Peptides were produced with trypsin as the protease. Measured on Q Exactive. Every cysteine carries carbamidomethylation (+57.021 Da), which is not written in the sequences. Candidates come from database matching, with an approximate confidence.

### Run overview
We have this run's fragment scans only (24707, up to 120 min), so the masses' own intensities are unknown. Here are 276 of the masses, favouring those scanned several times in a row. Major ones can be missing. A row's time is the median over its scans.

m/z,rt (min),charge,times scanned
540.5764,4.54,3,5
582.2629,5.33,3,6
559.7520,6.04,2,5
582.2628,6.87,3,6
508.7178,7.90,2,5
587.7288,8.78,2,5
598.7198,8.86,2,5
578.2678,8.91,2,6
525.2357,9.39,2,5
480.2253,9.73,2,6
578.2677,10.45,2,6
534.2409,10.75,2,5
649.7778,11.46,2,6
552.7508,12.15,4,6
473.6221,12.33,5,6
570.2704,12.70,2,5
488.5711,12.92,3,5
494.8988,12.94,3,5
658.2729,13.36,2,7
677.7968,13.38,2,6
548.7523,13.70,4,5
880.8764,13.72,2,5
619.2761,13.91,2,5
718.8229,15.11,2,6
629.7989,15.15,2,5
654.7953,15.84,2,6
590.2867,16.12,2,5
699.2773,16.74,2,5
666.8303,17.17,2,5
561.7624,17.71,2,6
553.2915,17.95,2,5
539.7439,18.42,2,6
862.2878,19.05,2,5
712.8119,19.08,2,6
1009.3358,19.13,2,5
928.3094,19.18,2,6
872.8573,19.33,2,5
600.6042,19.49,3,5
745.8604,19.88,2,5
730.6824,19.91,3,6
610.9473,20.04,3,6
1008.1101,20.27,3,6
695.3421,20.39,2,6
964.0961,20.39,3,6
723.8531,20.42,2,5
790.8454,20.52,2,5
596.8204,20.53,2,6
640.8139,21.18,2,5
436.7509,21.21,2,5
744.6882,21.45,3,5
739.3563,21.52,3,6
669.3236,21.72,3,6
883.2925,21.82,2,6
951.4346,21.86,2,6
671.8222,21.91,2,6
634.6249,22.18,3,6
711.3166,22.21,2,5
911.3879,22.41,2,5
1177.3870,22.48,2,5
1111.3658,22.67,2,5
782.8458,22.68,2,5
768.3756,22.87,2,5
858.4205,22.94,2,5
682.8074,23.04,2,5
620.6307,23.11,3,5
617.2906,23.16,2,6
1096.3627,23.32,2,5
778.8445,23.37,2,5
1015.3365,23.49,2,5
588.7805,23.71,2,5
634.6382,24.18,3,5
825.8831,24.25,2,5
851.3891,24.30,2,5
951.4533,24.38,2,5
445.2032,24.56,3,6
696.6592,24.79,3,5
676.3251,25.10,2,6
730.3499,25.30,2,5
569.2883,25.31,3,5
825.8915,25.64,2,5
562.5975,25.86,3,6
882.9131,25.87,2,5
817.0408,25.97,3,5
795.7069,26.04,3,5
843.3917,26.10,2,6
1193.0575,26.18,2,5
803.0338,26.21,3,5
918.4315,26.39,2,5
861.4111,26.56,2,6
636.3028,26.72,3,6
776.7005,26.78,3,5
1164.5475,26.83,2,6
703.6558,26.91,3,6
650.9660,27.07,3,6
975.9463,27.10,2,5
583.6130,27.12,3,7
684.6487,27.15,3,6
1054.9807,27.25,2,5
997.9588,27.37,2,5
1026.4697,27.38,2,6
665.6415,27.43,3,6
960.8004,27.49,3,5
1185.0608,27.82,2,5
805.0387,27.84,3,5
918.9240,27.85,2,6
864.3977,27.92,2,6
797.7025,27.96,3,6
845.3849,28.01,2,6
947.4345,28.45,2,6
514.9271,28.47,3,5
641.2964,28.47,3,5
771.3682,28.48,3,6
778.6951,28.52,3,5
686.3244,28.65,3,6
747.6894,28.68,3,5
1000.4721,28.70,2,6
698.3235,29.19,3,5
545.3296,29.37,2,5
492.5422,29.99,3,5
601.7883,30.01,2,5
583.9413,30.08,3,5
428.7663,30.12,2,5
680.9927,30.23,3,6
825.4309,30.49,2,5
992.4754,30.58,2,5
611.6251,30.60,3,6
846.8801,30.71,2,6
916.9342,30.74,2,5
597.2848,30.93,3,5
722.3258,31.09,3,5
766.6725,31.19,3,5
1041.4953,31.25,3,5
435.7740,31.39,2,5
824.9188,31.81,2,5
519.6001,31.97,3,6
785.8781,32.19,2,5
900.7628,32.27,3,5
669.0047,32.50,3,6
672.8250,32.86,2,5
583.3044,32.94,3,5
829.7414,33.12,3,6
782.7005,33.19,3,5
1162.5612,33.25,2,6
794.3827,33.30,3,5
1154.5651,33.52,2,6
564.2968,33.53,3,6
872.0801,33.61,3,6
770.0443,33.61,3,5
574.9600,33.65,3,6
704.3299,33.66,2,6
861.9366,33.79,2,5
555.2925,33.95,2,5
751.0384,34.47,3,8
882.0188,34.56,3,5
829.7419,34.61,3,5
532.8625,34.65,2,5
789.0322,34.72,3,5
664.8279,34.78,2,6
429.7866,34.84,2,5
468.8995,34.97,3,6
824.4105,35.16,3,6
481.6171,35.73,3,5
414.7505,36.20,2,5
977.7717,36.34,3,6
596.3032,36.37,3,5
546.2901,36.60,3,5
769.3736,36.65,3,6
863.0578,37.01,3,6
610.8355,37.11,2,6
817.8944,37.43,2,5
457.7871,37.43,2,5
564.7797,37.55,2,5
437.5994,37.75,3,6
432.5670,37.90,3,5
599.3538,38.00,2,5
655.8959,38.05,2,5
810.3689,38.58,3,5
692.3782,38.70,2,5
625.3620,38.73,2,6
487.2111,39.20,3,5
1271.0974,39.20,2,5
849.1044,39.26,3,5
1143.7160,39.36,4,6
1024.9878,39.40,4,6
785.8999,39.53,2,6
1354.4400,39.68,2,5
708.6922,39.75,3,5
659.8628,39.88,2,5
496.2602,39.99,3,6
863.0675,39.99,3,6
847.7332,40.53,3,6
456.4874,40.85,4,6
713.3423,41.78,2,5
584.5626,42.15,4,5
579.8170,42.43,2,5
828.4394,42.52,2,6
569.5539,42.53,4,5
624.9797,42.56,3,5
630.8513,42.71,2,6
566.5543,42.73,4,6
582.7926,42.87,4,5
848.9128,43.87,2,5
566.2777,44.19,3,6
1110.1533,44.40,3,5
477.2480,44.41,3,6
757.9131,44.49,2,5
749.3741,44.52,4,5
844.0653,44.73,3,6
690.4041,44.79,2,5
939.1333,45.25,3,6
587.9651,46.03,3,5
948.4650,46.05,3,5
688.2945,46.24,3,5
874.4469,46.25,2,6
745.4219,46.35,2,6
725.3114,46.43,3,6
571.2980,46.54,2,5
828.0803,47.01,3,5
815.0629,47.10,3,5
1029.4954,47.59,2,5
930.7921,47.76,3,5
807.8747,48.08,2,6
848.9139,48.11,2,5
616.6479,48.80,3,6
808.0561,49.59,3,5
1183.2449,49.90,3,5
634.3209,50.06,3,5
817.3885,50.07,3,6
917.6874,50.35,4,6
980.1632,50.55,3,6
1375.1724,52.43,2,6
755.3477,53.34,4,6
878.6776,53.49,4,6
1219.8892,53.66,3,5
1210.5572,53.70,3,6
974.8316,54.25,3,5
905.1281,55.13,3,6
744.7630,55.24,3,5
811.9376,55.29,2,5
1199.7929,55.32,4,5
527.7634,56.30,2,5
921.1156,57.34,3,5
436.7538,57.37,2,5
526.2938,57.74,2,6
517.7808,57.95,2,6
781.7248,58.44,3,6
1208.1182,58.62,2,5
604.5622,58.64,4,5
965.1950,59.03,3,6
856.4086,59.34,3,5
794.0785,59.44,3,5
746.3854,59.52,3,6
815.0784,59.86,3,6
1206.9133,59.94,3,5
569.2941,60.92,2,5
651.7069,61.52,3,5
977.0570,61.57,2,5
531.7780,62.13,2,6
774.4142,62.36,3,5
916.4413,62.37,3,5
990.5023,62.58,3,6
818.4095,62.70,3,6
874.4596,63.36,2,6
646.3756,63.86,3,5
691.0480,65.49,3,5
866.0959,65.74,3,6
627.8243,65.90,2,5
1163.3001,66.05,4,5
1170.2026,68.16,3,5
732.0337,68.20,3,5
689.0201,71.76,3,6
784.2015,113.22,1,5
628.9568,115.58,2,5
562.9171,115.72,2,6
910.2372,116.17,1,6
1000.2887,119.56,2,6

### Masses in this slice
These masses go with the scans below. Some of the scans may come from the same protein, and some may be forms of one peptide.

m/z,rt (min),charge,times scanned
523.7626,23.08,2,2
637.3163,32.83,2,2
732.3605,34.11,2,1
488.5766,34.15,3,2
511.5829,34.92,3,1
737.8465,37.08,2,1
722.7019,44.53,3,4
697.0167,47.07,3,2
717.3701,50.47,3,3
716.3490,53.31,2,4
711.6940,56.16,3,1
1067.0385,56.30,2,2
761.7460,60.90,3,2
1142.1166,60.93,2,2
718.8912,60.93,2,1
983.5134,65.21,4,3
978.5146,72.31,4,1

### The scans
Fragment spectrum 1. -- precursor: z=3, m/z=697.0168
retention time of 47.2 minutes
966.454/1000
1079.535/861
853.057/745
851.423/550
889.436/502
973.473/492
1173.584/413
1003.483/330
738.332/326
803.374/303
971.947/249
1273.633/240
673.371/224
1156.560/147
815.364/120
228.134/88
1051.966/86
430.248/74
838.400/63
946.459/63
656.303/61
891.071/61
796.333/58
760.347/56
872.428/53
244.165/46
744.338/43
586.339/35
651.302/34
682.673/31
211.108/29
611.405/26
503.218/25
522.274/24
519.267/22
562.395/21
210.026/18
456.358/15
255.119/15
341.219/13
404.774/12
Peptide call: TTHTSQFLGLNSESGVWPK [0.99]
What each peak is: 244.165 [y2], 430.248 [y3], 586.339 [y5], 656.303 [b6], 673.371 [y6], 803.374 [b7], 872.428 [y8-NH3], 889.436 [y8], 973.473 [b9], 1003.483 [y9], 1156.560 [y11-NH3], 1173.584 [y11]

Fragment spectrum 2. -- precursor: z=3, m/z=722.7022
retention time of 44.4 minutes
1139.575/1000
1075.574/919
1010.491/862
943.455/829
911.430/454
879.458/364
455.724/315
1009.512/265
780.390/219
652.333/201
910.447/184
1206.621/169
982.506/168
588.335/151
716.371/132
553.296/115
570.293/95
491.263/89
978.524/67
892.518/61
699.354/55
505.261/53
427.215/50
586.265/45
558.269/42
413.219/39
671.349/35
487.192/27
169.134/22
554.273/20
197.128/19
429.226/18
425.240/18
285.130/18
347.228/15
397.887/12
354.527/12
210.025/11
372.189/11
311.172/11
Peptide call: QSLLEYHGVPVYQSM[Oxidation]ASLK [0.90]
What each peak is: 169.134 [VP-CO internal], 197.128 [VP internal], 311.172 [b3-H2O], 347.228 [y3], 425.240 [b4-NH3], 427.215 [b7-H2O^2+], 455.724 [b8-H2O^2+], 487.192 [EYHG internal], 505.261 [b9-H2O^2+], 553.296 [b5-H2O], 570.293 [y10^2+], 588.335 [y6-CH4SO], 652.333 [y6], 780.390 [y7], 879.458 [y8-CH4SO], 910.447 [b16^2+], 911.430 [b8-NH3], 943.455 [y8], 978.524 [y9-CH4SO], 1009.512 [b9-H2O], 1010.491 [b18^2+], 1075.574 [y10-CH4SO], 1139.575 [y10], 1206.621 [b11-NH3]

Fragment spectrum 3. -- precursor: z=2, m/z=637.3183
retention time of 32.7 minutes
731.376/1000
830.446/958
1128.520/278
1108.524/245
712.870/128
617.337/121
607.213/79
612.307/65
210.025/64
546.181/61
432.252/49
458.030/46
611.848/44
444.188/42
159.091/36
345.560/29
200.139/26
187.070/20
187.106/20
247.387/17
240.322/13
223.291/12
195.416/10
Peptide call: GEAWVNGQSIGR [0.90]
What each peak is: 159.091 [immonium W], 187.070 [b2], 432.252 [y4], 444.188 [b4], 617.337 [y6], 731.376 [y7], 830.446 [y8]

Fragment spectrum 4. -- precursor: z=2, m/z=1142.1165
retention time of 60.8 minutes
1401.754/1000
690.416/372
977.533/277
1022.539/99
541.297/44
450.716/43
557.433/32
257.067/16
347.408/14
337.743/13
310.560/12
Peptide call: AIGADLLNNPDLVATDPVISFK [0.60]
What each peak is: 541.297 [b6], 690.416 [y6], 977.533 [y9], 1401.754 [y13]

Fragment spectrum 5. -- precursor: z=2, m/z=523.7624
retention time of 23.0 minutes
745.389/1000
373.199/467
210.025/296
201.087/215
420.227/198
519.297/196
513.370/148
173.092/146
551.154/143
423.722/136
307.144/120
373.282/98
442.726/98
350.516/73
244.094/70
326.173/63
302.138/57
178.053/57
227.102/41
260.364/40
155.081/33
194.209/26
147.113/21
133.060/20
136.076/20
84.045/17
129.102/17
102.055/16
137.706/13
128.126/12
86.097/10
Peptide call: AETPEVICK [0.99]
What each peak is: 84.045 [immonium E-H2O], 86.097 [immonium L/I], 102.055 [immonium E], 129.102 [y1-H2O], 147.113 [y1], 173.092 [a2], 201.087 [b2], 227.102 [PE internal], 302.138 [b3], 307.144 [y2], 326.173 [PEV internal], 373.199 [y6^2+], 420.227 [y3], 423.722 [y7^2+], 519.297 [y4], 745.389 [y6]

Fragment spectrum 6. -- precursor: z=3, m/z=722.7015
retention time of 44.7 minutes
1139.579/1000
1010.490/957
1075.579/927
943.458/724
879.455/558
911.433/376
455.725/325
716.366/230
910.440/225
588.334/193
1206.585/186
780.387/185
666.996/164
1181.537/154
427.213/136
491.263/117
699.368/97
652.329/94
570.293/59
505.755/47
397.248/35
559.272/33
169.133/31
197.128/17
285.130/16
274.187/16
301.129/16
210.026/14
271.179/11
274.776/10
Same precursor as scan 2 and at about the same time. Shared peaks include that scan's b16^2+, b18^2+, y6, y7, y8, y10 and y10^2+.
Peptide call: QSLLEYHGVPVYQSM[Oxidation]ASLK [0.90]
What each peak is: 169.133 [VP-CO internal], 197.128 [VP internal], 301.129 [YH internal], 427.213 [b7-H2O^2+], 455.725 [b8-H2O^2+], 505.755 [b9-NH3^2+], 570.293 [y10^2+], 588.334 [y6-CH4SO], 652.329 [y6], 716.366 [b6-H2O], 780.387 [y7], 879.455 [y8-CH4SO], 910.440 [b16^2+], 911.433 [b8-NH3], 943.458 [y8], 1010.490 [b18^2+], 1075.579 [y10-CH4SO], 1139.579 [y10]

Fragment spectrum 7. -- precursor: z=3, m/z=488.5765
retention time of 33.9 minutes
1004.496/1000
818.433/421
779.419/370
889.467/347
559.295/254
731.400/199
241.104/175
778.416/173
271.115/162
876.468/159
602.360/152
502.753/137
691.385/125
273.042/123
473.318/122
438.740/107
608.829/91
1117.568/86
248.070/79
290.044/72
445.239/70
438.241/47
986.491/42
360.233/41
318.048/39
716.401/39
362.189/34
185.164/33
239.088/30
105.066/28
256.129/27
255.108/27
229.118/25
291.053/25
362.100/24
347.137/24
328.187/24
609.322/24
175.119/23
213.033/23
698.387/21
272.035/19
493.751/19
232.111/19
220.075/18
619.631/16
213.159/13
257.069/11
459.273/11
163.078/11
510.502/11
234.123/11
Peptide call: SCVLDASEELGKR [0.99]
What each peak is: 175.119 [y1], 185.164 [VL-CO internal], 213.159 [VL internal], 220.075 [a2], 229.118 [LD internal], 248.070 [b2], 328.187 [VLD internal], 347.137 [b3], 360.233 [y3], 445.239 [y8^2+], 473.318 [y4], 493.751 [y9-H2O^2+], 502.753 [y9^2+], 559.295 [y10^2+], 602.360 [y5], 608.829 [y11^2+], 731.400 [y6], 818.433 [y7], 889.467 [y8], 986.491 [y9-H2O], 1004.496 [y9], 1117.568 [y10]

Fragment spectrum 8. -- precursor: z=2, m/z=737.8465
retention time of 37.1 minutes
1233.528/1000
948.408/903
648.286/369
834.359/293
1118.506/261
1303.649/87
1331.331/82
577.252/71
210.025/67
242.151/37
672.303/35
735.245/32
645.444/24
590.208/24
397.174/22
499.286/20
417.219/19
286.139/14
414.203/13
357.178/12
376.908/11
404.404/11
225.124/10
Peptide call: LQDGINWACGQGR [0.99]
What each peak is: 225.124 [b2-NH3], 242.151 [b2], 286.139 [DGI internal], 357.178 [b3], 397.174 [b4-NH3], 414.203 [b4], 417.219 [y4], 577.252 [y5], 648.286 [y6], 672.303 [y12-H2O^2+], 834.359 [y7], 948.408 [y8], 1118.506 [y10], 1233.528 [y11]

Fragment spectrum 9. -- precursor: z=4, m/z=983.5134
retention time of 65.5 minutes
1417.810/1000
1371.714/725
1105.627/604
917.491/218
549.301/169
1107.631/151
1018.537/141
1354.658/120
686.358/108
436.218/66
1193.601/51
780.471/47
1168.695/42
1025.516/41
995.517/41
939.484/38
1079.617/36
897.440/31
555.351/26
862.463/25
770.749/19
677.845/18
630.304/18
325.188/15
Peptide call: GPSPSCPTILKPDLMGPGALILASWPQQTPVTEVTSGK [0.60]
What each peak is: 677.845 [y13-NH3^2+], 686.358 [y13^2+], 917.491 [y9], 995.517 [b20^2+], 1018.537 [y10], 1371.714 [y13]

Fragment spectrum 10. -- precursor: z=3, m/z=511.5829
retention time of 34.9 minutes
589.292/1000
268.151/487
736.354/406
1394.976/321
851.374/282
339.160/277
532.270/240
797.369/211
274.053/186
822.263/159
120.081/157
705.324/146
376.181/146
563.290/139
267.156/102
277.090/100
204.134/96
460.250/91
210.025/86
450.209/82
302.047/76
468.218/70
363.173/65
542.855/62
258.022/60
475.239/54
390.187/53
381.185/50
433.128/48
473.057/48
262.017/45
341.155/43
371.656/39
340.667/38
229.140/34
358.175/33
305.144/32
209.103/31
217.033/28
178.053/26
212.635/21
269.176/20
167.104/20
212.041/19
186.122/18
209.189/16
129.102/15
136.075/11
Peptide call: AHTASLTDFGGVGDGK [0.99]
What each peak is: 120.081 [immonium F], 129.102 [y1-H2O], 186.122 [y2-H2O], 204.134 [y2], 209.103 [b2], 358.175 [y4-H2O], 363.173 [b4-H2O], 376.181 [y4], 381.185 [b4], 390.187 [b8-H2O^2+], 450.209 [b5-H2O], 468.218 [b5], 532.270 [y6], 563.290 [b6-H2O], 589.292 [y7], 736.354 [y8], 797.369 [b8], 851.374 [y9]

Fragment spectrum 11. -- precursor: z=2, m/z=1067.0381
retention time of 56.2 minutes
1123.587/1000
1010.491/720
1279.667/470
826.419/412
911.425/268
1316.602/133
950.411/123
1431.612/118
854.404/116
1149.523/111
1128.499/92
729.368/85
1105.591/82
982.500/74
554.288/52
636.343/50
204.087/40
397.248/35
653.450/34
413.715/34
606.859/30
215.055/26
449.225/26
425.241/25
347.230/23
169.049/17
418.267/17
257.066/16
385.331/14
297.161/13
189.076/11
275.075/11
Peptide call: [Gln->pyro-Glu]-QSLLEYHGVPVYQSMASLK [0.90]
What each peak is: 347.230 [y3], 397.248 [a4], 418.267 [y4], 425.241 [b4], 554.288 [b5], 636.343 [y6], 854.404 [b7], 911.425 [b8], 982.500 [a9], 1010.491 [b9], 1105.591 [y10-H2O], 1123.587 [y10], 1279.667 [y12]

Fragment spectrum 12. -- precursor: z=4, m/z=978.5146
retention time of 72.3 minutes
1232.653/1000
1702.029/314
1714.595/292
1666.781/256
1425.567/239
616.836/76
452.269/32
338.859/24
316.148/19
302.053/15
Peptide call: VSEVASLFQTDPISLLTTNAIDISYPDVENHILPAK [0.60]
What each peak is: 316.148 [b3], 616.836 [y11^2+], 1232.653 [y11]

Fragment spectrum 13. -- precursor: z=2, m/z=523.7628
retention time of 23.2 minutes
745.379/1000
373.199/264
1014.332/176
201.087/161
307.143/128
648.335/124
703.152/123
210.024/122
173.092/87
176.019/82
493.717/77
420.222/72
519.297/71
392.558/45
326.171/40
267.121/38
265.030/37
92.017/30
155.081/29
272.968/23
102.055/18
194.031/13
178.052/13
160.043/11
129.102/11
Same precursor as scan 5 and at about the same time. The peaks in common include that scan's b2, y2, y3, y4, y6 and y6^2+.
Peptide call: AETPEVICK [0.99]
What each peak is: 102.055 [immonium E], 129.102 [y1-H2O], 173.092 [a2], 201.087 [b2], 307.143 [y2], 326.171 [PEV internal], 373.199 [y6^2+], 420.222 [y3], 519.297 [y4], 648.335 [y5], 745.379 [y6]

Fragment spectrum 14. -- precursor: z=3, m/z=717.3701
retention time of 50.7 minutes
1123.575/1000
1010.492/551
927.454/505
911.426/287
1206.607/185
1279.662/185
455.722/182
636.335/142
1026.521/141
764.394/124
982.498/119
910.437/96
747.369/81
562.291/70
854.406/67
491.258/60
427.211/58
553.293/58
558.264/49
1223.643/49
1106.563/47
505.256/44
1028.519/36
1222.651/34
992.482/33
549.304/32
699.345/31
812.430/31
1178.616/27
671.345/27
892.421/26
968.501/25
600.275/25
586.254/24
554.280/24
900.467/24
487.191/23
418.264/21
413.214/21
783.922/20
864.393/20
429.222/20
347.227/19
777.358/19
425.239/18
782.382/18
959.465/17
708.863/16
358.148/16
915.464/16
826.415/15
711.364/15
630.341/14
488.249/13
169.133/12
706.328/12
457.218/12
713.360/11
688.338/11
Against scan 6, this peptide measures about 15.99 Da lighter. Shifted by that mass, divided by the ion's charge: that scan's y6 to 636.335, y7 to 764.394, y8 to 927.454, y10 to 1123.575, y10^2+ to 562.291.
Peptide call: QSLLEYHGVPVYQSMASLK [0.99]
What each peak is: 347.227 [y3], 358.148 [YHG internal], 418.264 [y4], 425.239 [b4-NH3], 427.211 [b7-H2O^2+], 455.722 [b8-H2O^2+], 457.218 [YHGV internal], 487.191 [EYHG internal], 488.249 [PVYQ internal], 505.256 [b9-H2O^2+], 549.304 [y5], 553.293 [b5-H2O], 554.280 [b5-NH3], 562.291 [y10^2+], 636.335 [y6], 708.863 [y13^2+], 711.364 [precursor-H2O^3+], 747.369 [y7-NH3], 764.394 [y7], 854.406 [b7-NH3], 910.437 [b8-H2O], 911.426 [b8-NH3], 927.454 [y8], 1010.492 [b9-NH3], 1026.521 [y9], 1106.563 [b10-H2O], 1123.575 [y10], 1206.607 [b11-NH3], 1222.651 [y11], 1223.643 [b11], 1279.662 [y12]

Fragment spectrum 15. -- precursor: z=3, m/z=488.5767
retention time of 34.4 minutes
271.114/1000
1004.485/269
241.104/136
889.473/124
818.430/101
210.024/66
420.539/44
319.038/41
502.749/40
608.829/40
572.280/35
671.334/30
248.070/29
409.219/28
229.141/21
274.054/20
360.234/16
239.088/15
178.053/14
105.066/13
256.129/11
The same precursor as scan 7. Shared peaks include scan 7's b2, y3, y7, y8, y9, y9^2+ and y11^2+.
Peptide call: SCVLDASEELGKR [0.90]
What each peak is: 248.070 [b2], 360.234 [y3], 502.749 [y9^2+], 608.829 [y11^2+], 818.430 [y7], 889.473 [y8], 1004.485 [y9]

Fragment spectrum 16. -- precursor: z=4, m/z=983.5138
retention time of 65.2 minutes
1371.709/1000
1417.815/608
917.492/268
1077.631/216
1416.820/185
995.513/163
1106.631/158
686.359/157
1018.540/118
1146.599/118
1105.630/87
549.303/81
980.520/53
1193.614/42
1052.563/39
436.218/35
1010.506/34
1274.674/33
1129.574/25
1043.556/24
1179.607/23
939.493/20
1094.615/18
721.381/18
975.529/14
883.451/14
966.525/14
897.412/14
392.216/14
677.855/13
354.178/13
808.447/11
Peptide call: GPSPSCPTILKPDLMGPGALILASWPQQTPVTEVTSGK [0.90]
What each peak is: 354.178 [PQQ internal], 392.216 [y4], 686.359 [y13^2+], 897.412 [b9], 917.492 [y9], 995.513 [b20^2+], 1018.540 [y10], 1129.574 [y11-NH3], 1146.599 [y11], 1371.709 [y13]

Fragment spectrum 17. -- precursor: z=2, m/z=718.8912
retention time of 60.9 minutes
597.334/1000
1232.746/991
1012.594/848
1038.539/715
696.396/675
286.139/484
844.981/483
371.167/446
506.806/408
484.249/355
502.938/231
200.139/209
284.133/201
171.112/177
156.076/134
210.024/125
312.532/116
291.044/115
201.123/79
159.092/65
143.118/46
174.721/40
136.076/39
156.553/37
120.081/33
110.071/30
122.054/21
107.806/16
Peptide call: GLDLNDLVLLSGAH [0.99]
What each peak is: 110.071 [immonium H], 143.118 [a2], 156.076 [y1], 171.112 [b2], 201.123 [LS internal], 284.133 [y3], 286.139 [b3], 371.167 [y4], 484.249 [y5], 597.334 [y6], 696.396 [y7]

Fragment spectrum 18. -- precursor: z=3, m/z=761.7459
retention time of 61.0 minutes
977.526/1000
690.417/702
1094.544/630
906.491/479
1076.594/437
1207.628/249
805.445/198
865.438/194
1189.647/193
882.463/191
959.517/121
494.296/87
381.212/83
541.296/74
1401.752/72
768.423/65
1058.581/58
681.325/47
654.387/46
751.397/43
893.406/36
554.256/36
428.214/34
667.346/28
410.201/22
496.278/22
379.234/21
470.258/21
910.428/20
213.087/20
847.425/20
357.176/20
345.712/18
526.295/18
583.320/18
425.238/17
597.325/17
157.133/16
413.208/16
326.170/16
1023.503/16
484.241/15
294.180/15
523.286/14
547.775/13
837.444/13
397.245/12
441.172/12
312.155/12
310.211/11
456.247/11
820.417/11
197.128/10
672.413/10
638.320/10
Peptide call: AIGADLLNNPDLVATDPVISFK [0.99]
What each peak is: 157.133 [a2], 197.128 [PV internal], 213.087 [PD internal], 294.180 [y2], 310.211 [PVI internal], 312.155 [DPV internal], 326.170 [PDL internal], 345.712 [y6^2+], 357.176 [IGAD internal], 381.212 [y3], 397.245 [PVIS internal], 410.201 [b5-H2O], 425.238 [PDLV internal], 428.214 [b5], 441.172 [NNPD internal], 456.247 [DLLN internal], 494.296 [y4], 496.278 [PDLVA internal], 523.286 [b6-H2O], 541.296 [b6], 597.325 [PDLVAT internal], 654.387 [b7], 672.413 [y6-H2O], 690.417 [y6], 751.397 [b8-NH3], 768.423 [b8], 805.445 [y7], 865.438 [b9-NH3], 882.463 [b9], 906.491 [y8], 959.517 [y9-H2O], 977.526 [y9], 1058.581 [y10-H2O], 1076.594 [y10], 1094.544 [b11], 1207.628 [b12], 1401.752 [y13]

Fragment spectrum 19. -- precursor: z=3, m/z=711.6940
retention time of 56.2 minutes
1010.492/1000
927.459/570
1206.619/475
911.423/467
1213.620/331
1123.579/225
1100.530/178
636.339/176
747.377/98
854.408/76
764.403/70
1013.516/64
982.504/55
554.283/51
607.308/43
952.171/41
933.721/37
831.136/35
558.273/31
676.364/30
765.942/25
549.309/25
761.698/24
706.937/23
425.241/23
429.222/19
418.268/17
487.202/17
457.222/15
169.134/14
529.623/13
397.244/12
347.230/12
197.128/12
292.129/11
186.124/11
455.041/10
The same neutral mass as scan 11, at another charge and at about the same time. Shared peaks include that scan's b5, b7, b8, b9, y3, y4, y6 and y10.
Peptide call: [Gln->pyro-Glu]-QSLLEYHGVPVYQSMASLK [0.99]
What each peak is: 169.134 [VP-CO internal], 197.128 [VP internal], 292.129 [YQ internal], 347.230 [y3], 397.244 [a4], 418.268 [y4], 425.241 [b4], 457.222 [YHGV internal], 549.309 [y5], 554.283 [b5], 636.339 [y6], 747.377 [y7-NH3], 764.403 [y7], 854.408 [b7], 911.423 [b8], 927.459 [y8], 982.504 [a9], 1010.492 [b9], 1123.579 [y10], 1206.619 [b11]

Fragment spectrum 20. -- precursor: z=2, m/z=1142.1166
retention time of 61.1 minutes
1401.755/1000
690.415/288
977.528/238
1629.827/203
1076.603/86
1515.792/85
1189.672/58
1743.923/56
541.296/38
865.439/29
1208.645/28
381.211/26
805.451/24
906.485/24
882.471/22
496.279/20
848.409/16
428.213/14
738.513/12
Same neutral mass as scan 18, in a different charge state and at about the same time. Shared peaks include that scan's b9, y3, y6, y7, y8, y9, y10 and y13.
Peptide call: AIGADLLNNPDLVATDPVISFK [0.99]
What each peak is: 381.211 [y3], 428.213 [b5], 541.296 [b6], 690.415 [y6], 805.451 [y7], 865.439 [b9-NH3], 882.471 [b9], 906.485 [y8], 977.528 [y9], 1076.603 [y10], 1189.672 [y11], 1401.755 [y13], 1515.792 [y14], 1629.827 [y15]

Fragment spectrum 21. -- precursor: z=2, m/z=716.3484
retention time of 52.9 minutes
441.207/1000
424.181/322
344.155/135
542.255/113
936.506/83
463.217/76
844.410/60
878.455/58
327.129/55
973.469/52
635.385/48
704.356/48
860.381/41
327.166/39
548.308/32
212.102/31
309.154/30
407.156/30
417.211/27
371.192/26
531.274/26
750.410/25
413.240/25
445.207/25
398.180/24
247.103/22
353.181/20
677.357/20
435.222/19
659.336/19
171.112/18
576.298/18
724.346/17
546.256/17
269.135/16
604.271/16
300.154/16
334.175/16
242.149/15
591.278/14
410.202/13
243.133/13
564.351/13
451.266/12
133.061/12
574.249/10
Peptide call: YGIELQWTPPNN [0.99]
What each peak is: 133.061 [y1], 171.112 [GI internal], 212.102 [PN internal], 242.149 [LQ internal], 243.133 [IE internal], 247.103 [y2], 300.154 [GIE internal], 309.154 [PPN internal], 327.129 [y3-NH3], 334.175 [b3], 344.155 [y3], 353.181 [ELQ-H2O internal], 371.192 [ELQ internal], 410.202 [TPPN internal], 413.240 [GIEL internal], 424.181 [y4-NH3], 435.222 [a4], 441.207 [y4], 445.207 [b4-H2O], 463.217 [b4], 542.255 [y5], 548.308 [a5], 576.298 [b5], 704.356 [b6], 973.469 [b8-H2O]

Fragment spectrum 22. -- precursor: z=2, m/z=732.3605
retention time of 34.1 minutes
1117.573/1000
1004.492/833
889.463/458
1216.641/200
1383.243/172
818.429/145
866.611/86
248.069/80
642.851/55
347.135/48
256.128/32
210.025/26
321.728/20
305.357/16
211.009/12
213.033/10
The same neutral mass as scan 7, in a different charge state and at about the same time. The peaks in common include that scan's b2, b3, y7, y8, y9 and y10.
Peptide call: SCVLDASEELGKR [0.90]
What each peak is: 248.069 [b2], 347.135 [b3], 818.429 [y7], 889.463 [y8], 1004.492 [y9], 1117.573 [y10], 1216.641 [y11]

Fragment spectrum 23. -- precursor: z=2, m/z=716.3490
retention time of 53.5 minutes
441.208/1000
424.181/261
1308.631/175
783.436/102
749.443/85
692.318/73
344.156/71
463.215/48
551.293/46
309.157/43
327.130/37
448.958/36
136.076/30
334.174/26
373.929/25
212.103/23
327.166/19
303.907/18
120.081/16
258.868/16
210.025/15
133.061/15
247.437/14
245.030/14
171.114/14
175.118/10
Same precursor as scan 21. The peaks in common include scan 21's b3, b4, y1, y3 and y4.
Peptide call: YGIELQWTPPNN [0.90]
What each peak is: 133.061 [y1], 136.076 [immonium Y], 171.114 [GI internal], 212.103 [PN internal], 309.157 [PPN internal], 327.130 [y3-NH3], 334.174 [b3], 344.156 [y3], 424.181 [y4-NH3], 441.208 [y4], 463.215 [b4]

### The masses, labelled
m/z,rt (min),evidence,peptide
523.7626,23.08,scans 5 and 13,AETPEVICK
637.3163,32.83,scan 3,GEAWVNGQSIGR
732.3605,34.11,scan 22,SCVLDASEELGKR
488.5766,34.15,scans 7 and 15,SCVLDASEELGKR
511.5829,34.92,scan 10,AHTASLTDFGGVGDGK
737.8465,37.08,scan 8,LQDGINWACGQGR
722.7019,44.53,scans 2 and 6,QSLLEYHGVPVYQSM[Oxidation]ASLK
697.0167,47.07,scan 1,TTHTSQFLGLNSESGVWPK
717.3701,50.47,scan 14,QSLLEYHGVPVYQSMASLK
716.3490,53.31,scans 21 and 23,YGIELQWTPPNN
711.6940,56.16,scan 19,[Gln->pyro-Glu]-QSLLEYHGVPVYQSMASLK
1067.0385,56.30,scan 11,[Gln->pyro-Glu]-QSLLEYHGVPVYQSMASLK
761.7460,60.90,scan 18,AIGADLLNNPDLVATDPVISFK
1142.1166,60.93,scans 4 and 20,AIGADLLNNPDLVATDPVISFK
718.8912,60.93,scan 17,GLDLNDLVLLSGAH
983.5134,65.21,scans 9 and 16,GPSPSCPTILKPDLMGPGALILASWPQQTPVTEVTSGK
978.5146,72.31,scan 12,VSEVASLFQTDPISLLTTNAIDISYPDVENHILPAK (uncertain)